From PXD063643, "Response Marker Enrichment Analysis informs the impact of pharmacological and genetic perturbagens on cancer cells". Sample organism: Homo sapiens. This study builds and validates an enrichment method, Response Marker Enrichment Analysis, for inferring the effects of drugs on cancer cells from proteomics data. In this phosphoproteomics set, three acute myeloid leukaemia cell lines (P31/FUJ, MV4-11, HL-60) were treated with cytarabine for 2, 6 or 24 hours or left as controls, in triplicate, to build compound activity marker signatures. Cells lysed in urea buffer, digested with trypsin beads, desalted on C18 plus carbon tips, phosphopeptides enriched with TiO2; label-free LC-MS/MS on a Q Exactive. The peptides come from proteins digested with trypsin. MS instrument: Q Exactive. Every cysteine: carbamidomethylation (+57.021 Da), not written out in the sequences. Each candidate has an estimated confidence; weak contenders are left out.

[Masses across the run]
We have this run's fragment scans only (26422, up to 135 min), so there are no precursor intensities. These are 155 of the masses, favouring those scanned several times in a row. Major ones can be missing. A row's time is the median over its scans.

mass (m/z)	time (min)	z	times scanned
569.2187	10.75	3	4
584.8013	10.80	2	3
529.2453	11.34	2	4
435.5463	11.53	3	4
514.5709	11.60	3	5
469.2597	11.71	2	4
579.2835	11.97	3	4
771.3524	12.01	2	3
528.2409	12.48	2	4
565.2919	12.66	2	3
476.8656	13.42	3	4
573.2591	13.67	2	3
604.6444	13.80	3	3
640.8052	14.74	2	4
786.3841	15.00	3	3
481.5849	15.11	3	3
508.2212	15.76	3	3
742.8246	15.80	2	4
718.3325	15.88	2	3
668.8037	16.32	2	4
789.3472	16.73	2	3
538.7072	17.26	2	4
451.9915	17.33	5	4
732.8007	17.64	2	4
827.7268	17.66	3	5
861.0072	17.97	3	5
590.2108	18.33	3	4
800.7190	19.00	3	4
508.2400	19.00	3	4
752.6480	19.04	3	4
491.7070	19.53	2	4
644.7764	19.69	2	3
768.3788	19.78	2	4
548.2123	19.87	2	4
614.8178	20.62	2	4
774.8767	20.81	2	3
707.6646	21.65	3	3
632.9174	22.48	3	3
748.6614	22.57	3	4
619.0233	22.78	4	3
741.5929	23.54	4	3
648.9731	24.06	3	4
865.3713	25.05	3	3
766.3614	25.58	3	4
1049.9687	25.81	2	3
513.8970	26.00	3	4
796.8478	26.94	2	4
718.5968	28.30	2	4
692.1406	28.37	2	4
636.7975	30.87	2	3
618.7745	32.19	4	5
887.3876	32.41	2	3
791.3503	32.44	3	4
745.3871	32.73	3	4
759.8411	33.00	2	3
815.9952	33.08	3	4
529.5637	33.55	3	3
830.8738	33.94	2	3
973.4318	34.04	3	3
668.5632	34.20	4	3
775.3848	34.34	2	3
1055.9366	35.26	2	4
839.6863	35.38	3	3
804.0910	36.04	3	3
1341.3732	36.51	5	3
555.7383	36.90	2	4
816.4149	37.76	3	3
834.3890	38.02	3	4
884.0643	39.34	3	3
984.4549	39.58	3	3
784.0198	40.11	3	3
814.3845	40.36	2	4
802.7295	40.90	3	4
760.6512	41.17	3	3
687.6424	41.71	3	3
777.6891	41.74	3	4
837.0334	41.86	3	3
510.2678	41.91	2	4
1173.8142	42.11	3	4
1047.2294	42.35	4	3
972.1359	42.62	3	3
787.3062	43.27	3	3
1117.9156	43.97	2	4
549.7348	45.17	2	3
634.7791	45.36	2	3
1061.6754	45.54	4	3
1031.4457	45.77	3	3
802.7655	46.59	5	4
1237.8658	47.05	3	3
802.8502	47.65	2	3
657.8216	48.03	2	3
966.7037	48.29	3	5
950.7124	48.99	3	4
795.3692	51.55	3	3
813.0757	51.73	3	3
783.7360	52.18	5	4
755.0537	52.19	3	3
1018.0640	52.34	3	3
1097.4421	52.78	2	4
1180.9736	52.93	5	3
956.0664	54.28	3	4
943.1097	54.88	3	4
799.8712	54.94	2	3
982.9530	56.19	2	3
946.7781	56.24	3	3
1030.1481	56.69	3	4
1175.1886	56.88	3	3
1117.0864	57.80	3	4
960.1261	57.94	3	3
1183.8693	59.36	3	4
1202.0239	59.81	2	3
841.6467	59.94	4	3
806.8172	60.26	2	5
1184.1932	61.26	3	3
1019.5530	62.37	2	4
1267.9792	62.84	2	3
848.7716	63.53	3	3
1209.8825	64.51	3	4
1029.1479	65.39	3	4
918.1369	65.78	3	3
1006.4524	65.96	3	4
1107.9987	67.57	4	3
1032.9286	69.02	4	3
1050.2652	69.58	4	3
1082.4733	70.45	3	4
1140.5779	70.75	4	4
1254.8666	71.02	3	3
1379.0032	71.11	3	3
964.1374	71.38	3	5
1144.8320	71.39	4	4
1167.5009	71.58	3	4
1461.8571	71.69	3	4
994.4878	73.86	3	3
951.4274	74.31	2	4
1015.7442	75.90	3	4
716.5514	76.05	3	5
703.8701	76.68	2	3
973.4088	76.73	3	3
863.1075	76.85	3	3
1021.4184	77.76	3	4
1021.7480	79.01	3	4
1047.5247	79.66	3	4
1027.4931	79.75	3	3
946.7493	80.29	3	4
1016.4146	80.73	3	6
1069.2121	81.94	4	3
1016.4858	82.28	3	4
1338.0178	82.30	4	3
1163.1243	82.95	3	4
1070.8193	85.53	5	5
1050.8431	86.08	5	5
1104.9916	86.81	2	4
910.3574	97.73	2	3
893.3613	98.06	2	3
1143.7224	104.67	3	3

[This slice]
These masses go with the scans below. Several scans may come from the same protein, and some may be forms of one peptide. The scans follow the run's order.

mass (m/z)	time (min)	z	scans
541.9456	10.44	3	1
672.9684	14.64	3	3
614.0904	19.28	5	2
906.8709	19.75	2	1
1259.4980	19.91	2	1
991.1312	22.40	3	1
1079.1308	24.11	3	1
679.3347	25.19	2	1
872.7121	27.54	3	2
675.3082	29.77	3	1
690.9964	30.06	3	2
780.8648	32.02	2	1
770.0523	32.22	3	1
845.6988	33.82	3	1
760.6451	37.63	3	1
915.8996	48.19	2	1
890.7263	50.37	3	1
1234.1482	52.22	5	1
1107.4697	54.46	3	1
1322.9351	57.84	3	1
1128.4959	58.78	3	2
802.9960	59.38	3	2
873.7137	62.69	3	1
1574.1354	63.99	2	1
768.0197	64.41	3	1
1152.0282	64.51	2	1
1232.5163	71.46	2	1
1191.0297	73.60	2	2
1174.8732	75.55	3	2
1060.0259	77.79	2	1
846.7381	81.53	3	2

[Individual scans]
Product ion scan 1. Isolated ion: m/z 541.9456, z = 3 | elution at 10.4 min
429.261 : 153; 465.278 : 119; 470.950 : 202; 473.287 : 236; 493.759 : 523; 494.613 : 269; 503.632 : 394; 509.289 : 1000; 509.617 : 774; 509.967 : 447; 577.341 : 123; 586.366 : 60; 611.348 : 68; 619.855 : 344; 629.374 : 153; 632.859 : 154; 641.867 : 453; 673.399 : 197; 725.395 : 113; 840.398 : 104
Putative peptide: GRIEAVASS[Phospho]SLQGLR
Confidence: 60%
Not ruled out: GRIEAVAS[Phospho]SSLQGLR, probability 30%
The site of the modification is ambiguous.
Fragment matches for the first candidate: 509.289 = parent-H3PO4^3+ | 473.287 = y4 | 673.399 = y6 | 840.398 = y7 | 586.366 = y5

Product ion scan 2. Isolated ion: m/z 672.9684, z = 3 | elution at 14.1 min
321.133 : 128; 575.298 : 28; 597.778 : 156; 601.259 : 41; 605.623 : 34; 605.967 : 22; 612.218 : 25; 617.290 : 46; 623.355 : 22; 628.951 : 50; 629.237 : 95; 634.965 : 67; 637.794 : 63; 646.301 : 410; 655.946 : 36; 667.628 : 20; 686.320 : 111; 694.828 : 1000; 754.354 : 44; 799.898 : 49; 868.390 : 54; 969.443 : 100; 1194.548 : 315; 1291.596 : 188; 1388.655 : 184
Putative peptide: NHS[Phospho]PLPPPQTNHEEPSR
Confidence: 99%
Fragment matches: 694.828 = y12^2+ | 646.301 = y11^2+ | 1194.548 = y10 | 1291.596 = y11 | 1388.655 = y12 | 597.778 = y10^2+ | 321.133 = b3-H3PO4 | 686.320 = y12-NH3^2+ | 969.443 = y8 | 629.237 = b5 | 637.794 = y11-NH3^2+ | 868.390 = y7 | 799.898 = y14^2+ | 617.290 = y5 | 754.354 = y6 | 612.218 = b5-NH3

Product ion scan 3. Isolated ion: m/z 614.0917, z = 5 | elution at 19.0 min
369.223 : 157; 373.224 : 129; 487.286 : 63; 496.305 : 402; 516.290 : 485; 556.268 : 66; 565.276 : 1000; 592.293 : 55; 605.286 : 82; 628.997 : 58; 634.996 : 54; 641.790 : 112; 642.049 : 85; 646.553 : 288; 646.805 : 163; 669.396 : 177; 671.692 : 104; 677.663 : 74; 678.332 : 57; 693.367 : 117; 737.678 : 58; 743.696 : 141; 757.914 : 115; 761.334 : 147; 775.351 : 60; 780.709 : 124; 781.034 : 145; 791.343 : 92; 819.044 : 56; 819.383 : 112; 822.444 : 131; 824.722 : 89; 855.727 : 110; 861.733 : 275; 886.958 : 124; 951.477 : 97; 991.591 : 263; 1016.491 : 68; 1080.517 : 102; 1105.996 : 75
Putative peptide: AALIQDQS[Phospho]EEEEEEEKHPPKPAKPEK
Confidence: 90%
Fragment matches: 496.305 = y9^2+ | 991.591 = y9 | 669.396 = y6 | 822.444 = y14^2+ | 886.958 = y15^2+ | 757.914 = y13^2+ | 819.383 = y20^3+ isotope | 1080.517 = y18^2+ | 951.477 = y16^2+ | 677.663 = y17^3+ | 487.286 = y9-H2O^2+ | 819.044 = y20^3+

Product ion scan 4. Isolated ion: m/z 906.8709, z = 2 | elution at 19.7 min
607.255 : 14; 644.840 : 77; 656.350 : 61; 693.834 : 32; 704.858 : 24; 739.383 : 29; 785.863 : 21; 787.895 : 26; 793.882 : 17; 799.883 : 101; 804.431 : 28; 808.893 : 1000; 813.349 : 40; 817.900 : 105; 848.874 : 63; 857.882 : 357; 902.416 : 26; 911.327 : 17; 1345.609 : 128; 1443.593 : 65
Putative peptide: SGS[Phospho]DAGEARPPTPAS[Phospho]PR
Confidence: 50%
Not ruled out: S[Phospho]GSDAGEARPPTPAS[Phospho]PR, probability 30%
The site of the modification is ambiguous.
Fragment matches for the first candidate: 857.882 = parent-H3PO4^2+ | 644.840 = y13-H3PO4^2+ | 1443.593 = b15-H3PO4 | 813.349 = b9-H3PO4 | 693.834 = y13^2+ | 804.431 = y8-H3PO4 | 902.416 = y8 | 785.863 = y15-H3PO4^2+ | 911.327 = b9 | 607.255 = y5

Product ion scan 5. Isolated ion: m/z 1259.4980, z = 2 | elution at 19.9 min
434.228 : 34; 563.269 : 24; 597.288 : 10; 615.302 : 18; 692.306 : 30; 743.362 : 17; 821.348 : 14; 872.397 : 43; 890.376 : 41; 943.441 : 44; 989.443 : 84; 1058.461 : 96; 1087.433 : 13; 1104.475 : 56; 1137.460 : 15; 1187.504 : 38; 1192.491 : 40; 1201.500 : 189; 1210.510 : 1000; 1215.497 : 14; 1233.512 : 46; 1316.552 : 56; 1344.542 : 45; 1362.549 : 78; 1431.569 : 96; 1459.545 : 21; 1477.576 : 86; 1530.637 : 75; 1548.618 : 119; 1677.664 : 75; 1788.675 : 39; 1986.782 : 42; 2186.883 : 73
Putative peptide: KVEEEQEADEEDVS[Phospho]EEEAESK
Confidence: 99%
Fragment matches: 1210.510 = parent-H3PO4^2+ | 1548.618 = y14-H3PO4 | 1431.569 = b12 | 1058.461 = b9 | 1477.576 = y13-H3PO4 | 989.443 = y9-H3PO4 | 1362.549 = y12-H3PO4 | 1677.664 = y15-H3PO4 | 1530.637 = b13 | 2186.883 = b19-H3PO4 | 1316.552 = b11 | 1104.475 = y10-H3PO4 | 1233.512 = y11-H3PO4 | 943.441 = b8 | 872.397 = b7 | 1986.782 = b17-H3PO4 | 890.376 = y8-H3PO4 | 1187.504 = b10 | 434.228 = y4 | 692.306 = y6 | 563.269 = y5 | 615.302 = b5 | 743.362 = b6 | 1137.460 = b20-H3PO4^2+ | 821.348 = y7 | 1087.433 = y9 | 597.288 = b5-H2O

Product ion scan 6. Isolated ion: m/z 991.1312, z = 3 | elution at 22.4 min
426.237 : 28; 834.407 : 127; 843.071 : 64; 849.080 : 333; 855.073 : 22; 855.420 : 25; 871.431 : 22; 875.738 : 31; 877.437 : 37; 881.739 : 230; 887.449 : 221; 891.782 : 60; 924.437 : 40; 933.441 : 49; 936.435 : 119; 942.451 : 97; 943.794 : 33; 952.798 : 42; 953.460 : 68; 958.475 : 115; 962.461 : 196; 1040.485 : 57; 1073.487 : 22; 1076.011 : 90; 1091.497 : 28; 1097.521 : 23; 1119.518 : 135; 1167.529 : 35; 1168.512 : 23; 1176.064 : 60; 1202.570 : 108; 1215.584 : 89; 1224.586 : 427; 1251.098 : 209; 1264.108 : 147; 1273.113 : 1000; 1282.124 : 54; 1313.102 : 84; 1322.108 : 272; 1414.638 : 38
Putative peptide: AEKPPLSASS[Phospho]PQQRPPEPETGESAGTSR
Confidence: 65%
Not ruled out: AEKPPLSAS[Phospho]SPQQRPPEPETGESAGTSR, probability 20%
The site of the modification is ambiguous.
Fragment matches for the first candidate: 1273.113 = y25-H3PO4^2+ | 1224.586 = y24-H3PO4^2+ | 1322.108 = y25^2+ | 881.739 = y25^3+ | 962.461 = y18^2+ | 1119.518 = y22-H3PO4^2+ | 958.475 = parent-H3PO4^3+ | 1076.011 = y21-H3PO4^2+ | 1313.102 = y25-H2O^2+ | 953.460 = y18-H2O^2+ | 1176.064 = y23-H3PO4^2+ | 1040.485 = y20-H3PO4^2+ | 924.437 = y26^3+ | 1414.638 = y14 | 426.237 = b4 | 1091.497 = y11 | 1168.512 = y22^2+ | 1073.487 = y11-H2O

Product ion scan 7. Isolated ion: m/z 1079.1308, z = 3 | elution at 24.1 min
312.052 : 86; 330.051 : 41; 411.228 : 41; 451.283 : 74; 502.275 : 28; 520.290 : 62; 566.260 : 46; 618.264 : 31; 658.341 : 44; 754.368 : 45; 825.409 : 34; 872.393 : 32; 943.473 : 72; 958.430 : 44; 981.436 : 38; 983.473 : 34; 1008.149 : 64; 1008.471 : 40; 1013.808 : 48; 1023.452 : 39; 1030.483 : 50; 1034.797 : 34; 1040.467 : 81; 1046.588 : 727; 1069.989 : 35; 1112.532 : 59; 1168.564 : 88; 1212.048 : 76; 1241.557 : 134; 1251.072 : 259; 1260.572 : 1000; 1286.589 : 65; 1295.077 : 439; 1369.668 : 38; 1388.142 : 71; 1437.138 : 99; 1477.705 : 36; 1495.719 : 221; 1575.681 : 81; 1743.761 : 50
Putative peptide: S[Phospho]PVGKSPPS[Phospho]TGSTYGSSQKEESAASGGAAYTK with an M+1 precursor
Confidence: 20%
Not ruled out: S[Phospho]PVGKS[Phospho]PPSTGSTYGSSQKEESAASGGAAYTK with an M+1 precursor, probability 10%; S[Phospho]PVGKSPPSTGSTYGSS[Phospho]QKEESAASGGAAYTK with an M+1 precursor, probability 10%; S[Phospho]PVGKSPPSTGSTYGS[Phospho]SQKEESAASGGAAYTK with an M+1 precursor, probability 10%
The site of the modification is ambiguous.
Fragment matches for the first candidate: 1251.072 = y26-H3PO4^2+ | 1241.557 = y13 | 1040.467 = y21^2+ | 1112.532 = y12 | 754.368 = y8 | 411.228 = y3 | 1369.668 = y14 | 983.473 = y11 | 825.409 = y9 | 618.264 = b6-H2O

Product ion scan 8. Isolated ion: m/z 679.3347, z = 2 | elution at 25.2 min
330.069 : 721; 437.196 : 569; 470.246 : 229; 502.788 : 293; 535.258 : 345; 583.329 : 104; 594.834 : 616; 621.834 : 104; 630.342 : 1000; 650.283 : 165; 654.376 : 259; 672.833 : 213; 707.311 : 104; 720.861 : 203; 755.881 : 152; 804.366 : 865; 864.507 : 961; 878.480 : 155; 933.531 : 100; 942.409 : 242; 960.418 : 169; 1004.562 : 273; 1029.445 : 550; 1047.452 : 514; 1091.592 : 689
Putative peptide: APSAS[Phospho]PLALHASR
Confidence: 99%
Fragment matches: 630.342 = parent-H3PO4^2+ | 864.507 = y8 | 1091.592 = y11-H3PO4 | 594.834 = y12-H3PO4^2+ | 502.788 = y10-H3PO4^2+ | 1004.562 = y10-H3PO4 | 654.376 = y6 | 470.246 = y4 | 583.329 = y5 | 933.531 = y9-H3PO4

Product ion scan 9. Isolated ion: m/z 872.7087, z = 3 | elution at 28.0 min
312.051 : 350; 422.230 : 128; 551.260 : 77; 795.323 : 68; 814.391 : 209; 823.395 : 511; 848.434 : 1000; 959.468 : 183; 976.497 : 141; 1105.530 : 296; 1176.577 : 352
Putative peptide: DTSATSQSVNGS[Phospho]PQAEQPSLESTSK
Confidence: 45%
Not ruled out: DTSATSQS[Phospho]VNGSPQAEQPSLESTSK, probability 10%; DTSATS[Phospho]QSVNGSPQAEQPSLESTSK, probability 10%; DTS[Phospho]ATSQSVNGSPQAEQPSLESTSK, probability 10%
The site of the modification is ambiguous.
Fragment matches for the first candidate: 848.434 = y8 | 1176.577 = y11 | 1105.530 = y10 | 959.468 = y9-NH3 | 976.497 = y9 | 422.230 = y4 | 551.260 = y5

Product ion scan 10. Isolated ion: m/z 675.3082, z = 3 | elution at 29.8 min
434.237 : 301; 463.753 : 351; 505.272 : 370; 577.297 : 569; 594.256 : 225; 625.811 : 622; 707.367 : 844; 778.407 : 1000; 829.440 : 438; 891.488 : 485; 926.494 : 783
Putative peptide: ANNSQEPS[Phospho]PQLASSVASTR
Confidence: 50%
Not ruled out: ANNS[Phospho]QEPSPQLASSVASTR, probability 10%
The site of the modification is ambiguous.
Fragment matches for the first candidate: 778.407 = y8 | 707.367 = y7 | 891.488 = y9 | 434.237 = y4

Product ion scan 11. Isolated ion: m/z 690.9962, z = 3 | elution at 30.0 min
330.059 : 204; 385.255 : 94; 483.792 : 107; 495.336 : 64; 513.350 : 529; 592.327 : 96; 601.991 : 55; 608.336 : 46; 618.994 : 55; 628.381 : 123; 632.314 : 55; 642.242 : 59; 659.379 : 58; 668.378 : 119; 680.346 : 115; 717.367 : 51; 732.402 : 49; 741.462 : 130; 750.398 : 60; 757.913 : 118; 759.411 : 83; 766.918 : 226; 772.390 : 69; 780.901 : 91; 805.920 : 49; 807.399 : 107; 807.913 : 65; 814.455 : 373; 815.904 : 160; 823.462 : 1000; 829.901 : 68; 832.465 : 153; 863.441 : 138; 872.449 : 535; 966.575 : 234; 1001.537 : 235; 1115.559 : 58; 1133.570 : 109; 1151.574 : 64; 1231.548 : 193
Putative peptide: TQLS[Phospho]QGRSS[Phospho]PQLDPLRK
Confidence: 85%
Not ruled out: TQLS[Phospho]QGRS[Phospho]SPQLDPLRK, probability 5%
The site of the modification is ambiguous.
Fragment matches for the first candidate: 872.449 = y15-H3PO4^2+ | 513.350 = y4 | 966.575 = y8 | 815.904 = y14-H3PO4^2+ | 741.462 = y6 | 628.381 = y5 | 668.378 = y12-H3PO4^2+ | 680.346 = y11-NH3^2+ | 1133.570 = y9 | 483.792 = y8^2+ | 772.390 = y13-H2O^2+ | 1115.559 = y9-H2O | 717.367 = y12^2+ | 732.402 = y13-H3PO4^2+

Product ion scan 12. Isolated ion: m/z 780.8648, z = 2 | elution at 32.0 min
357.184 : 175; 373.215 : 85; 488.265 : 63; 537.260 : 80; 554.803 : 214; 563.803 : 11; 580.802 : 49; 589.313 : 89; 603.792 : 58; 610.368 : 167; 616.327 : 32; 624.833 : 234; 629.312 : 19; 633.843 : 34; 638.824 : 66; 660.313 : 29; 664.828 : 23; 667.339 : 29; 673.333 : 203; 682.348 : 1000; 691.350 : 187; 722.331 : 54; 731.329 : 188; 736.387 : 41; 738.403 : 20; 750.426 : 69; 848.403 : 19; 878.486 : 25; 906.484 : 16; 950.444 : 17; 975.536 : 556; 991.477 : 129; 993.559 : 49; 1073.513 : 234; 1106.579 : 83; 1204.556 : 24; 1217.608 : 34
Putative peptide: VEQMPQAS[Phospho]PGLAPR
Confidence: 99%
Fragment matches: 682.348 = y13-H3PO4^2+ | 975.536 = y10-H3PO4 | 1073.513 = y10 | 731.329 = y13^2+ | 610.368 = y6 | 1106.579 = y11-H3PO4 | 537.260 = y10^2+ | 750.426 = y8-H3PO4 | 722.331 = y13-H2O^2+ | 878.486 = y9-H3PO4 | 1204.556 = y11 | 848.403 = y8 | 950.444 = b9-H3PO4

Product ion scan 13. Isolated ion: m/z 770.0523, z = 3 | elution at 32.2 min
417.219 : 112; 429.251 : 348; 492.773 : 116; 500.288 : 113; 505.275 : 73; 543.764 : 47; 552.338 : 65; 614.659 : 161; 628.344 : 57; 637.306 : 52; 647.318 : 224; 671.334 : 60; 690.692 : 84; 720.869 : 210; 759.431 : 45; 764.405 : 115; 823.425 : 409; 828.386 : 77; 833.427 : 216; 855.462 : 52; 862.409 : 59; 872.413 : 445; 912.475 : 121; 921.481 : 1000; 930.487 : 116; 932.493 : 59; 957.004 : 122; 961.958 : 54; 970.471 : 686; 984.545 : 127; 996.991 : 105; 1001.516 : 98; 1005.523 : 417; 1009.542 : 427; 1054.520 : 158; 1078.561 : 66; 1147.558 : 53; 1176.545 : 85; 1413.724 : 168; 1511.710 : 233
Putative peptide: SLPAPVAQRPDS[Phospho]PGGGLQAPGQK
Confidence: 99%
Fragment matches: 921.481 = y19-H3PO4^2+ | 970.471 = y19^2+ | 872.413 = y17^2+ | 1009.542 = y11 | 1005.523 = y21-H3PO4^2+ | 823.425 = y17-H3PO4^2+ | 429.251 = y4 | 1054.520 = y21^2+ | 957.004 = y20-H3PO4^2+ | 912.475 = y10 | 500.288 = y5 | 996.991 = y20-H2O^2+ | 1176.545 = y12 | 828.386 = y16-NH3^2+ | 505.275 = y11^2+ | 1078.561 = y12-H3PO4 | 628.344 = y6 | 961.958 = y19-NH3^2+ | 855.462 = y9

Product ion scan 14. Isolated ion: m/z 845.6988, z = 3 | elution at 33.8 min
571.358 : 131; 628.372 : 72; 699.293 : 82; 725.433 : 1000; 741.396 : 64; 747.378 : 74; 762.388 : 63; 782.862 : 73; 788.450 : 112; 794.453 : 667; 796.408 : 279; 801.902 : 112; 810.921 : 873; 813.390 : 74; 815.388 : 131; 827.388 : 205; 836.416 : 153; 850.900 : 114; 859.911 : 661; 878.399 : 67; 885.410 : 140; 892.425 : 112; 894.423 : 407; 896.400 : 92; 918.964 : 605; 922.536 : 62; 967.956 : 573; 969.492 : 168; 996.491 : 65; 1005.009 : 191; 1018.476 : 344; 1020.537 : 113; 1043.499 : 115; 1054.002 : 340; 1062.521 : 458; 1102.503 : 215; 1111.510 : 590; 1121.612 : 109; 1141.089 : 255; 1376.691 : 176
Putative peptide: SQDATFS[Phospho]PGSEQAEKS[Phospho]PGPIVSR
Confidence: 99%
Fragment matches: 725.433 = y7 | 810.921 = y16-H3PO4^2+ | 794.453 = y8-H3PO4 | 859.911 = y16^2+ | 1111.510 = y21-H3PO4^2+ | 967.956 = y18-H3PO4^2+ | 894.423 = y17-H3PO4^2+ | 1018.476 = y19-H3PO4^2+ | 1054.002 = y20-H3PO4^2+ | 571.358 = y5 | 850.900 = y16-H2O^2+ | 1020.537 = y9 | 892.425 = y8 | 782.862 = y14^2+ | 628.372 = y6 | 762.388 = y15-H3PO4^2+ | 922.536 = y9-H3PO4

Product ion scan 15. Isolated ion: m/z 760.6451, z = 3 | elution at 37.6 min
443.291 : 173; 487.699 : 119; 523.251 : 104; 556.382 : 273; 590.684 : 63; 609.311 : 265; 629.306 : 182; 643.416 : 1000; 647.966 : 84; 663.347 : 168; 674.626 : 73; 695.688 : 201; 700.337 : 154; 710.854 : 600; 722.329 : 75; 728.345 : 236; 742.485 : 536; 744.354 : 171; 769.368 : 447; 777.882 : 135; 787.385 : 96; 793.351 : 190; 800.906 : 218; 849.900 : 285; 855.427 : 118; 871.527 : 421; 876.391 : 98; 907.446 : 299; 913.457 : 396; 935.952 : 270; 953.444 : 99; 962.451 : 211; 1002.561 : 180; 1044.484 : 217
Putative peptide: SGS[Phospho]PSDNS[Phospho]GAEEMEVSLAKPK
Confidence: 40%
Not ruled out: SGS[Phospho]PS[Phospho]DNSGAEEMEVSLAKPK, probability 35%; S[Phospho]GSPSDNS[Phospho]GAEEMEVSLAKPK, probability 5%; S[Phospho]GSPS[Phospho]DNSGAEEMEVSLAKPK, probability 5%
The site of the modification is ambiguous.
Fragment matches for the first candidate: 643.416 = y6 | 742.485 = y7 | 871.527 = y8 | 556.382 = y5 | 935.952 = y18-H3PO4^2+ | 1002.561 = y9

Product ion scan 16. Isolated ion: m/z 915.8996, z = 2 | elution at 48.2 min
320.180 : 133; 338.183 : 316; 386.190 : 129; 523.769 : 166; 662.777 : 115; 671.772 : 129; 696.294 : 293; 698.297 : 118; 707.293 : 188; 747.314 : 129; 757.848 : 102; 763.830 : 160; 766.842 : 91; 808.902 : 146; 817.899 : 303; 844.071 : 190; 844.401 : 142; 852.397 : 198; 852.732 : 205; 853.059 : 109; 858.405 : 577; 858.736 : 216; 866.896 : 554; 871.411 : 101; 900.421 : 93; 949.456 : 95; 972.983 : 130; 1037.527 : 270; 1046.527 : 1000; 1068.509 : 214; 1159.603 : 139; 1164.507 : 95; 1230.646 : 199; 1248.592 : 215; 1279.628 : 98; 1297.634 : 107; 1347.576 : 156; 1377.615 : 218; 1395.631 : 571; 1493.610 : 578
Putative peptide: SLHPWYGIT[Phospho]PTSS[Phospho]PK
Confidence: 45%
Not ruled out: SLHPWYGIT[Phospho]PTS[Phospho]SPK, probability 25%; SLHPWYGIT[Phospho]PT[Phospho]SSPK, probability 15%
The site of the modification is ambiguous.
Fragment matches for the first candidate: 1493.610 = y12 | 1395.631 = y12-H3PO4 | 866.896 = parent-H3PO4^2+ | 338.183 = b3 | 696.294 = y6 | 1037.527 = b9-H3PO4 | 747.314 = y12^2+ | 949.456 = y9-H3PO4 | 766.842 = y13-H3PO4^2+

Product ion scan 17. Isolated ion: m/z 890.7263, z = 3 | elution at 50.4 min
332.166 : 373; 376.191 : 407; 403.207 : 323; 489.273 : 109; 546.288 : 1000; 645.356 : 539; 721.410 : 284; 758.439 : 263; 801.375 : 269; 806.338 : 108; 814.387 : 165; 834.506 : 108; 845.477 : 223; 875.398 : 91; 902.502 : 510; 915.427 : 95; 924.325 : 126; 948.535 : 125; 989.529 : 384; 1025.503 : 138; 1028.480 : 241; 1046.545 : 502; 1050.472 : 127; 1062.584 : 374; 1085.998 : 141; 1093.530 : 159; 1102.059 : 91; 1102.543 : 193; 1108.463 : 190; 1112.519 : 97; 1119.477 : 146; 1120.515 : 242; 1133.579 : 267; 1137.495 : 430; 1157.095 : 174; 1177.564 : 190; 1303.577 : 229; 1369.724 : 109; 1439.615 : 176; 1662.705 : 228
Putative peptide: SMLAISGHLDS[Phospho]DDDSGSGSLVGIDNK
Confidence: 80%
Not ruled out: SMLAIS[Phospho]GHLDSDDDSGSGSLVGIDNK, probability 15%
The site of the modification is ambiguous.
Fragment matches for the first candidate: 546.288 = y5 | 645.356 = y6 | 902.502 = y9 | 1046.545 = y11 | 989.529 = y10 | 332.166 = b3 | 403.207 = b4 | 1133.579 = y12 | 758.439 = y7 | 1662.705 = y17-H3PO4 | 845.477 = y8 | 1177.564 = y24-H3PO4^2+ | 1439.615 = b14-H3PO4 | 1025.503 = b10 | 489.273 = y4

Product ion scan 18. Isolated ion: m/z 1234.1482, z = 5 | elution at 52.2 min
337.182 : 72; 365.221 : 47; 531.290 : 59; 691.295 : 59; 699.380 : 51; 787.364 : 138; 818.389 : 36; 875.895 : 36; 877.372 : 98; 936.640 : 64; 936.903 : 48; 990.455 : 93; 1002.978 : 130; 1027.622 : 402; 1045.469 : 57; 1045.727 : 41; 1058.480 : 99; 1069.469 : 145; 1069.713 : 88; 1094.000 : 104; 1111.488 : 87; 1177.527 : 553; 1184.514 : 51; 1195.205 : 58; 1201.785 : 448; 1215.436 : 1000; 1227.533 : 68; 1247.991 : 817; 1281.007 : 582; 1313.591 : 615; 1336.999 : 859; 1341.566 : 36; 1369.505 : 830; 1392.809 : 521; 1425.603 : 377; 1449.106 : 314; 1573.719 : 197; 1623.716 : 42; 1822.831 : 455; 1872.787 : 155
Putative peptide: unassigned

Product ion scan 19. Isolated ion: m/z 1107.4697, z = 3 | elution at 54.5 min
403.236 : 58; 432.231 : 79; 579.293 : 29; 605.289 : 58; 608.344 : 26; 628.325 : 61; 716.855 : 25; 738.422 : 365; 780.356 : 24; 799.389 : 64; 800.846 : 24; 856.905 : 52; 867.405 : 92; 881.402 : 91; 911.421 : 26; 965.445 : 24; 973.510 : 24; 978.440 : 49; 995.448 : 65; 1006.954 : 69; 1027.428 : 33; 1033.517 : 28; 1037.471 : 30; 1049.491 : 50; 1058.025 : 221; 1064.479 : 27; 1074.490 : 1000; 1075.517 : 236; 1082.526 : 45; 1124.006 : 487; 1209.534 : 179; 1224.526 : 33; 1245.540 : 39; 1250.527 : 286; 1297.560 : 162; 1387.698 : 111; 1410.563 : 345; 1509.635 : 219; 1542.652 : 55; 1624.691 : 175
Putative peptide: KEEQLSSYEDKLFDVCGS[Phospho]QDFESDLDR with an M+1 precursor
Confidence: 90%
Fragment matches: 1074.490 = parent-H3PO4^3+ | 1410.563 = y12-H3PO4 | 1250.527 = y11-H3PO4 | 1509.635 = y13-H3PO4 | 1209.534 = b10 | 1297.560 = y22-H3PO4^2+ | 881.402 = y7 | 1006.954 = y17-H3PO4^2+ | 799.389 = b13^2+ | 628.325 = b5 | 605.289 = y5 | 403.236 = y3 | 856.905 = b14^2+ | 1049.491 = b18-H3PO4^2+ | 1064.479 = y18-H3PO4^2+ | 716.855 = b12-H2O^2+ | 965.445 = b8

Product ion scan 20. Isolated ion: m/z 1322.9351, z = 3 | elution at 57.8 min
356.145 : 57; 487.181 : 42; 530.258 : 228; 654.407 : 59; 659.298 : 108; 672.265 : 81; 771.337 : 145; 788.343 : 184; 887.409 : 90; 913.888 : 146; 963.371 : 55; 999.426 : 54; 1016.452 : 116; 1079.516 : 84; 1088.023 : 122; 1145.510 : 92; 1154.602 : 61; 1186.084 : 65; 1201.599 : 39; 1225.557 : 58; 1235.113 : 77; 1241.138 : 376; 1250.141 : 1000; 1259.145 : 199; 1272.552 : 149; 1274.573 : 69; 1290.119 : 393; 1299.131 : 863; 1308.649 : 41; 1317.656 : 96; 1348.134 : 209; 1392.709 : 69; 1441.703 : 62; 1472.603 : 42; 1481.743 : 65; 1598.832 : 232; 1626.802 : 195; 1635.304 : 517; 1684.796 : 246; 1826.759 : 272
Putative peptide: MELGAPEEMGQVPPLDS[Phospho]RPSS[Phospho]PALYFTHDASLVHK
Confidence: 30%
Not ruled out: MELGAPEEMGQVPPLDSRPS[Phospho]S[Phospho]PALYFTHDASLVHK, probability 25%; MELGAPEEMGQVPPLDS[Phospho]RPS[Phospho]SPALYFTHDASLVHK, probability 5%
The site of the modification is ambiguous.
Fragment matches for the first candidate: 1299.131 = y23-H3PO4^2+ | 1598.832 = y14 | 1348.134 = y23^2+ | 1272.552 = b12 | 1088.023 = y19-H3PO4^2+ | 1317.656 = y11 | 672.265 = internal PEEMGQ | 1154.602 = y10 | 356.145 = internal PEE

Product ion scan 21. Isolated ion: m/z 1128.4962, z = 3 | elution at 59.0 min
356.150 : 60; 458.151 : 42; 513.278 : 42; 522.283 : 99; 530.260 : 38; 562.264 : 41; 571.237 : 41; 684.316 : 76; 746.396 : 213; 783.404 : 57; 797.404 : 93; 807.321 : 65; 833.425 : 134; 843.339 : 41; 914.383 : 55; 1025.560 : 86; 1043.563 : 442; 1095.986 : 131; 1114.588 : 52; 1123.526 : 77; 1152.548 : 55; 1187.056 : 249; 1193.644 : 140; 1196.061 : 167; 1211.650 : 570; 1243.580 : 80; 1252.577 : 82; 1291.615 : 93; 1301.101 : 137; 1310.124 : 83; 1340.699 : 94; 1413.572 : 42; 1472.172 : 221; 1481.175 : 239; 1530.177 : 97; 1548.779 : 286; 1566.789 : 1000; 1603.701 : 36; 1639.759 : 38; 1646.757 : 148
Putative peptide: LLGS[Phospho]SEDLSSDSES[Phospho]HLPEEPAPLSPQQAFR
Confidence: 15%
Not ruled out: LLGS[Phospho]SEDLSSDS[Phospho]ESHLPEEPAPLSPQQAFR, probability 15%; LLGS[Phospho]SEDLSS[Phospho]DSESHLPEEPAPLSPQQAFR, probability 15%; LLGSS[Phospho]EDLSSDSES[Phospho]HLPEEPAPLSPQQAFR, probability 15%
The site of the modification is ambiguous.
Fragment matches for the first candidate: 1566.789 = y14 | 1211.650 = y11 | 1043.563 = y9 | 1548.779 = y14-H2O | 746.396 = y6 | 1196.061 = y22-H3PO4^2+ | 1193.644 = y11-H2O | 833.425 = y7 | 522.283 = y9^2+ | 1530.177 = y28-H3PO4^2+ | 1340.699 = y12 | 797.404 = b8-H3PO4 | 1025.560 = y9-H2O | 1310.124 = y24-H3PO4^2+ | 684.316 = b7-H3PO4 | 1152.548 = y21-H3PO4^2+ | 1114.588 = y10 | 513.278 = y9-H2O^2+

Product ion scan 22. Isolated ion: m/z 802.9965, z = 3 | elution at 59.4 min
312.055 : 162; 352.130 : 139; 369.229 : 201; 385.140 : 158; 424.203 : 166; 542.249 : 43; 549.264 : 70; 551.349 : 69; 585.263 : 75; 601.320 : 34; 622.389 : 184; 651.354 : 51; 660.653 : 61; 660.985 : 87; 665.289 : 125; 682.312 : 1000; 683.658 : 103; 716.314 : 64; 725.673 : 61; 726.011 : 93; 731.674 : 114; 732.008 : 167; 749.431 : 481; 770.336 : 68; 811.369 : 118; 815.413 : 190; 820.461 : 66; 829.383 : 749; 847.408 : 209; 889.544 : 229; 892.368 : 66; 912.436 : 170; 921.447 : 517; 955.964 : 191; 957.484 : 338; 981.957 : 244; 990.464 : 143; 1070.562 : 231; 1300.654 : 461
Putative peptide: SGS[Phospho]SS[Phospho]PDSEITELKFPSINHD
Confidence: 45%
Not ruled out: S[Phospho]GSSS[Phospho]PDSEITELKFPSINHD, probability 30%; SGSS[Phospho]S[Phospho]PDSEITELKFPSINHD, probability 20%
The site of the modification is ambiguous.
Fragment matches for the first candidate: 682.312 = y6 | 829.383 = y7 | 921.447 = y16^2+ | 1300.654 = y11 | 957.484 = y8 | 1070.562 = y9 | 955.964 = y17-H3PO4^2+ | 815.413 = y14^2+ | 912.436 = y16-H2O^2+ | 312.055 = b3 | 385.140 = y3 | 665.289 = y6-NH3 | 811.369 = y7-H2O | 585.263 = y5 | 770.336 = parent-H3PO4^3+ | 542.249 = internal PDSEI

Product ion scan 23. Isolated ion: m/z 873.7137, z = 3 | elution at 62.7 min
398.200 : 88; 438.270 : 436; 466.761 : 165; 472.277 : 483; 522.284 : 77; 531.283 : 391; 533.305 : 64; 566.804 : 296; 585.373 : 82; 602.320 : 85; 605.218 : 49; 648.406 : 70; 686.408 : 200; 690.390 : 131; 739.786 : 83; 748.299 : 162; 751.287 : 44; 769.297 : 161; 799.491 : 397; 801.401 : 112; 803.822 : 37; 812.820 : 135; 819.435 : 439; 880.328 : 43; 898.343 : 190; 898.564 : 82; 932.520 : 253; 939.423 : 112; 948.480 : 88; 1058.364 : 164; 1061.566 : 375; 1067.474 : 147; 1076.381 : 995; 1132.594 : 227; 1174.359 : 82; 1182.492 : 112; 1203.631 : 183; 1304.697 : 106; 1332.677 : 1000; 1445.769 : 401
Putative peptide: RFLSSVELEAAELPGSDDLS[Phospho]DEC
Confidence: 55%
Not ruled out: RFLSSVELEAAELPGS[Phospho]DDLSDEC, probability 35%
The site of the modification is ambiguous.
Fragment matches for the first candidate: 1332.677 = b12 | 1076.381 = y10-H3PO4 | 819.435 = b7 | 1445.769 = b13 | 531.283 = b9^2+ | 1061.566 = b9 | 566.804 = b10^2+ | 932.520 = b8 | 1132.594 = b10 | 1203.631 = b11 | 466.761 = b8^2+ | 690.390 = b6 | 602.320 = b11^2+ | 1174.359 = y10 | 522.284 = b9-H2O^2+ | 605.218 = y5-H3PO4

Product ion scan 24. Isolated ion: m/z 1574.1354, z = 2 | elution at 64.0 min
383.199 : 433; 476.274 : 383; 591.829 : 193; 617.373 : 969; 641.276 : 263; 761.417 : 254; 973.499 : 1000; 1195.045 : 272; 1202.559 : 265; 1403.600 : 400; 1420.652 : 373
Putative peptide: LEPGLDEEDT[Phospho]DFEEEDDNPDWVSELK with an M+2 precursor
Confidence: 60%
Fragment matches: 973.499 = y8 | 476.274 = y4 | 1202.559 = y10 | 641.276 = internal PGLDEE | 761.417 = y6

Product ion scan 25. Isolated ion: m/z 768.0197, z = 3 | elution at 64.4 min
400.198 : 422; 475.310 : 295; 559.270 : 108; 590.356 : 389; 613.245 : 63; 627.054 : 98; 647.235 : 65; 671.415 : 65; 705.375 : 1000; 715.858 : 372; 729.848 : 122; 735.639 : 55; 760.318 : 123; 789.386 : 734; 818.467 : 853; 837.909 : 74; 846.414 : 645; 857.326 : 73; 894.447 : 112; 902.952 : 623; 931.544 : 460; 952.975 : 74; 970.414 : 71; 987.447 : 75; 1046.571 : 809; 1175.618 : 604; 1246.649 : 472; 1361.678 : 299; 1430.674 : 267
Putative peptide: GDQVLNFS[Phospho]DAEDLIDDSKLK
Confidence: 99%
Fragment matches: 705.375 = y6 | 818.467 = y7 | 1046.571 = y9 | 789.386 = y14-H3PO4^2+ | 846.414 = y15-H3PO4^2+ | 902.952 = y16-H3PO4^2+ | 1175.618 = y10 | 1246.649 = y11 | 931.544 = y8 | 590.356 = y5 | 715.858 = y13-H3PO4^2+ | 1361.678 = y12

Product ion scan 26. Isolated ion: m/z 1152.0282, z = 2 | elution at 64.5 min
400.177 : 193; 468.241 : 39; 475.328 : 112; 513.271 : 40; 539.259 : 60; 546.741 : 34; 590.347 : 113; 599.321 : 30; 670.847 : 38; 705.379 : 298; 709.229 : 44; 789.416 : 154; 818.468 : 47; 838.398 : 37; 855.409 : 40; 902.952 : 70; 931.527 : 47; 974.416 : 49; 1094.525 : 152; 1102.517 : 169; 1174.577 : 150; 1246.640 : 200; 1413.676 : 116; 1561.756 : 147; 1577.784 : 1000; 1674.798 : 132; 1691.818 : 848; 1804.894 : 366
Putative peptide: GDQVLNFS[Phospho]DAEDLIDDSKLK with an M+1 precursor
Confidence: 90%
Fragment matches: 1577.784 = y14-H3PO4 | 1691.818 = y15-H3PO4 | 1804.894 = y16-H3PO4 | 705.379 = y6 | 1246.640 = y11 | 400.177 = b4 | 590.347 = y5 | 475.328 = y4 | 902.952 = y16-H3PO4^2+ | 818.468 = y7 | 513.271 = b5

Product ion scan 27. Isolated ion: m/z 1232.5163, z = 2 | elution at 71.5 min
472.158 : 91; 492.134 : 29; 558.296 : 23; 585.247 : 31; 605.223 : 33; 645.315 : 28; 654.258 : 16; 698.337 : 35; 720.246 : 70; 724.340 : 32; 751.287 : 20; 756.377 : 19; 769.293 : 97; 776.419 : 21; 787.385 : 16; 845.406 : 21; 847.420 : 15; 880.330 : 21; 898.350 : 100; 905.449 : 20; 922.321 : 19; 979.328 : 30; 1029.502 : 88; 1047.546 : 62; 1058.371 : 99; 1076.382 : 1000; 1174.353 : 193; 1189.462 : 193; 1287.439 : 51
Putative peptide: FLSSVELEAAELPGSDDLS[Phospho]DEC with an M+1 precursor
Confidence: 85%
Fragment matches: 1076.382 = y10-H3PO4 | 1174.353 = y10 | 1189.462 = y11-H3PO4 | 720.246 = y6-H3PO4 | 1047.546 = b10 | 1287.439 = y11 | 605.223 = y5-H3PO4 | 585.247 = internal PGSDDL | 979.328 = y9-H3PO4 | 492.134 = y4-H3PO4 | 645.315 = b6-H2O | 776.419 = b7 | 905.449 = b8 | 922.321 = y8-H3PO4

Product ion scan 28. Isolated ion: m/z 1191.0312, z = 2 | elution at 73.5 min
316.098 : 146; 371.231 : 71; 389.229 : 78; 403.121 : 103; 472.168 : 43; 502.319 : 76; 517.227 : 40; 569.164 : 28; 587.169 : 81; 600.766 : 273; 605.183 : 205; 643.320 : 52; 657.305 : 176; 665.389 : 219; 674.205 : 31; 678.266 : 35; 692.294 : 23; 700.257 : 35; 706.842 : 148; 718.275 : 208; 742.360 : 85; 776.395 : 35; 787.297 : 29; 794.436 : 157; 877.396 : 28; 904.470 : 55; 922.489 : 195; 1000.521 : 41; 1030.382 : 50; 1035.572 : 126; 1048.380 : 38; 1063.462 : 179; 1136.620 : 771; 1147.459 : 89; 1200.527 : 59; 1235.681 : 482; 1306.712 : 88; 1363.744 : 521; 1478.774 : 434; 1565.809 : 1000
Putative peptide: S[Phospho]MDSSDLSDGAVTLQEYLELK
Confidence: 65%
Not ruled out: SMDS[Phospho]SDLSDGAVTLQEYLELK, probability 20%; SMDSS[Phospho]DLSDGAVTLQEYLELK, probability 15%
The site of the modification is ambiguous.
Fragment matches for the first candidate: 1565.809 = y14 | 1136.620 = y9 | 1363.744 = y12 | 1235.681 = y10 | 1478.774 = y13 | 665.389 = y5 | 718.275 = b7-H3PO4 | 605.183 = b6-H3PO4 | 922.489 = y7 | 794.436 = y6 | 316.098 = b3-H3PO4 | 1035.572 = y8 | 1147.459 = b12-H3PO4 | 1306.712 = y11 | 502.319 = y4 | 371.231 = y3-H2O | 904.470 = y7-H2O | 1048.380 = b11-H3PO4

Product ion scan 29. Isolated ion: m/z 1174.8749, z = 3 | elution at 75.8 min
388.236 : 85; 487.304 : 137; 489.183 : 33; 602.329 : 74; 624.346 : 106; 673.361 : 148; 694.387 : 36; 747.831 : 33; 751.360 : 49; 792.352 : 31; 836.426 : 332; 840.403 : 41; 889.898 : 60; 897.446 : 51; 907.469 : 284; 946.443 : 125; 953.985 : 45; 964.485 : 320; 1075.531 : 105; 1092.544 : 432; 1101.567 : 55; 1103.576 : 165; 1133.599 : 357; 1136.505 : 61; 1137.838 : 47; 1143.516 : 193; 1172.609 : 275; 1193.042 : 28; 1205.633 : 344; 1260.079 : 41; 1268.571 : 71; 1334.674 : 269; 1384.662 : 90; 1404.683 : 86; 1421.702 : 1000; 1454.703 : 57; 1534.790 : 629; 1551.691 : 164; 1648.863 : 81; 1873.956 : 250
Putative peptide: APDPEGLARPVS[Phospho]PDS[Phospho]PEIISELQQYADVAAAR
Confidence: 99%
Fragment matches: 1421.702 = y13 | 1534.790 = y14 | 1092.544 = y10 | 1205.633 = y11 | 836.426 = y8 | 964.485 = y9 | 907.469 = b9 | 1172.609 = b12-H3PO4 | 1334.674 = y12 | 1873.956 = y17 | 1103.576 = b11 | 1551.691 = b15-H3PO4 | 673.361 = y7 | 487.304 = y5 | 624.346 = internal PEGLAR | 1075.531 = y10-NH3 | 1384.662 = b14-H3PO4 | 1404.683 = y13-NH3 | 388.236 = y4 | 602.329 = y6 | 751.360 = b8 | 1260.079 = y22^2+

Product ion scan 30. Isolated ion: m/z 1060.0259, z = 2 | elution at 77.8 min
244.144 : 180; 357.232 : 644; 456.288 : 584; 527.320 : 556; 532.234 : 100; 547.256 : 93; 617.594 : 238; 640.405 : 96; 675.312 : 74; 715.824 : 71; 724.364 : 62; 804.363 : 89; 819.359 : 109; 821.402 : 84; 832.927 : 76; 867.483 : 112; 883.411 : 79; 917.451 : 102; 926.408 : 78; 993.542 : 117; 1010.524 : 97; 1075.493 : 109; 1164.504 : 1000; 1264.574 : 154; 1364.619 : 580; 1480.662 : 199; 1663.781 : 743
Putative peptide: [Carbamyl]-TVLVALDTVSCLEQGNNSR
Confidence: 90%
Fragment matches: 1164.504 = y10 | 1663.781 = y15 | 456.288 = b4 | 1364.619 = y12 | 527.320 = b5 | 244.144 = y2-H2O | 917.451 = y8 | 640.405 = b6 | 547.256 = y5 | 804.363 = y7 | 675.312 = y6

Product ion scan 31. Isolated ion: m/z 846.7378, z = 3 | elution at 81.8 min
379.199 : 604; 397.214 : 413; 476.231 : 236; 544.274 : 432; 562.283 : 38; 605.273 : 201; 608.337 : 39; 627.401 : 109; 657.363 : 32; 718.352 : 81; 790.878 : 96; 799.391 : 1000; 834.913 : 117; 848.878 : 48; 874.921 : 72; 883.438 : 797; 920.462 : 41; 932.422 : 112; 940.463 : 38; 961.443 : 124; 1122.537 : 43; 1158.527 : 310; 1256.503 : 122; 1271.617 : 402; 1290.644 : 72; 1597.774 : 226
Putative peptide: [Acetyl]-ALTSFLPAPTQLS[Phospho]QDQLEAEEK
Confidence: 90%
Fragment matches: 799.391 = y14-H3PO4^2+ | 883.438 = y16-H3PO4^2+ | 544.274 = b5-H2O | 1271.617 = y11-H3PO4 | 1158.527 = y10-H3PO4 | 476.231 = y4 | 1597.774 = y14-H3PO4 | 605.273 = y5 | 961.443 = y8 | 1256.503 = y10 | 834.913 = y15-H3PO4^2+ | 932.422 = y16^2+ | 718.352 = y6 | 608.337 = internal PAPTQL | 562.283 = b5 | 657.363 = b6-H2O

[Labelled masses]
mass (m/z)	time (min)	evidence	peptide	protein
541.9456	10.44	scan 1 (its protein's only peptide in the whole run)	GRIEAVASS[Phospho]SLQGLR (site uncertain)	NYX (rests on one peptide)
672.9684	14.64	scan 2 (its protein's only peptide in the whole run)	NHS[Phospho]PLPPPQTNHEEPSR	LCP2 (rests on one peptide)
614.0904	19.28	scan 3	AALIQDQS[Phospho]EEEEEEEKHPPKPAKPEK	ABCF1
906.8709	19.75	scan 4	SGS[Phospho]DAGEARPPTPAS[Phospho]PR (uncertain)	SIPA1, if the peptide is right
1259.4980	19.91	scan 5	KVEEEQEADEEDVS[Phospho]EEEAESK	TMX1
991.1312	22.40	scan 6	AEKPPLSASS[Phospho]PQQRPPEPETGESAGTSR (site uncertain)	TSC22D4
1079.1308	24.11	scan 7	S[Phospho]PVGKSPPS[Phospho]TGSTYGSSQKEESAASGGAAYTK with an M+1 precursor (only a guess)	THRAP3, if the peptide is right
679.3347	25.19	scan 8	APSAS[Phospho]PLALHASR	MICALL1
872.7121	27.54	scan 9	DTSATSQSVNGS[Phospho]PQAEQPSLESTSK (only a guess)	ZC3HC1, if the peptide is right
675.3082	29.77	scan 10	ANNSQEPS[Phospho]PQLASSVASTR (only a guess)	PDLIM5, if the peptide is right
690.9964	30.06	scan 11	TQLS[Phospho]QGRSS[Phospho]PQLDPLRK (site uncertain)	LSM14A
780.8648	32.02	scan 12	VEQMPQAS[Phospho]PGLAPR	MICALL1
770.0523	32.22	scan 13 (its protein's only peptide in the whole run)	SLPAPVAQRPDS[Phospho]PGGGLQAPGQK	HABP4 (rests on one peptide)
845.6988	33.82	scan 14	SQDATFS[Phospho]PGSEQAEKS[Phospho]PGPIVSR	ZC3HC1
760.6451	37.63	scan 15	SGS[Phospho]PSDNS[Phospho]GAEEMEVSLAKPK (site uncertain)	AKT1
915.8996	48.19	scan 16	SLHPWYGIT[Phospho]PTSS[Phospho]PK (site uncertain)	MICALL1
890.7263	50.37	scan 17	SMLAISGHLDS[Phospho]DDDSGSGSLVGIDNK (site uncertain)	TSC22D4
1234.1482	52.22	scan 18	unknown	-
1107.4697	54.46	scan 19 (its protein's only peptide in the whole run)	KEEQLSSYEDKLFDVCGS[Phospho]QDFESDLDR with an M+1 precursor	RAD50 (rests on one peptide)
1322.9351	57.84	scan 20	MELGAPEEMGQVPPLDS[Phospho]RPSS[Phospho]PALYFTHDASLVHK (only a guess)	TSC22D4, if the peptide is right
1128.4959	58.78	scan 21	LLGS[Phospho]SEDLSSDSES[Phospho]HLPEEPAPLSPQQAFR (only a guess)	TBC1D1, if the peptide is right
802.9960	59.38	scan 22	SGS[Phospho]SS[Phospho]PDSEITELKFPSINHD (site uncertain)	CTPS1
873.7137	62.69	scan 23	RFLSSVELEAAELPGSDDLS[Phospho]DEC (site uncertain)	RFLNB
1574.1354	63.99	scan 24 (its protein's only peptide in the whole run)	LEPGLDEEDT[Phospho]DFEEEDDNPDWVSELK with an M+2 precursor (uncertain)	NEK3, if the peptide is right (rests on one peptide)
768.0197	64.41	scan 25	GDQVLNFS[Phospho]DAEDLIDDSKLK	MCRS1
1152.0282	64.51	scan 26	GDQVLNFS[Phospho]DAEDLIDDSKLK with an M+1 precursor	MCRS1
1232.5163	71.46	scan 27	FLSSVELEAAELPGSDDLS[Phospho]DEC with an M+1 precursor	RFLNB
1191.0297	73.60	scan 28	S[Phospho]MDSSDLSDGAVTLQEYLELK (site uncertain)	GIT1
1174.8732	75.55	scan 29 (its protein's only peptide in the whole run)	APDPEGLARPVS[Phospho]PDS[Phospho]PEIISELQQYADVAAAR	RAD54L2 (rests on one peptide)
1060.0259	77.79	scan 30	[Carbamyl]-TVLVALDTVSCLEQGNNSR	KIF4A (or a close relative)
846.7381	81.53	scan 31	[Acetyl]-ALTSFLPAPTQLS[Phospho]QDQLEAEEK	SNW1

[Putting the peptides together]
- Scans 6 and 17: 2 peptides of TSC22 domain family protein 4 (TSC22D4, Q9Y3Q8). These scans cover residues 181-208 and 296-321 of its 395 residues. Scan 20 may belong here too.
- Scans 8, 12 and 16: 3 peptides of MICAL-like protein 1 (MICALL1, Q8N3F8). These scans cover residues 459-473, 482-494 and 571-584 of its 863 residues.
- Scans 23 and 27: 2 peptides of Refilin-B (RFLNB, Q8N5W9). These scans cover residues 192-214 of its 214 residues.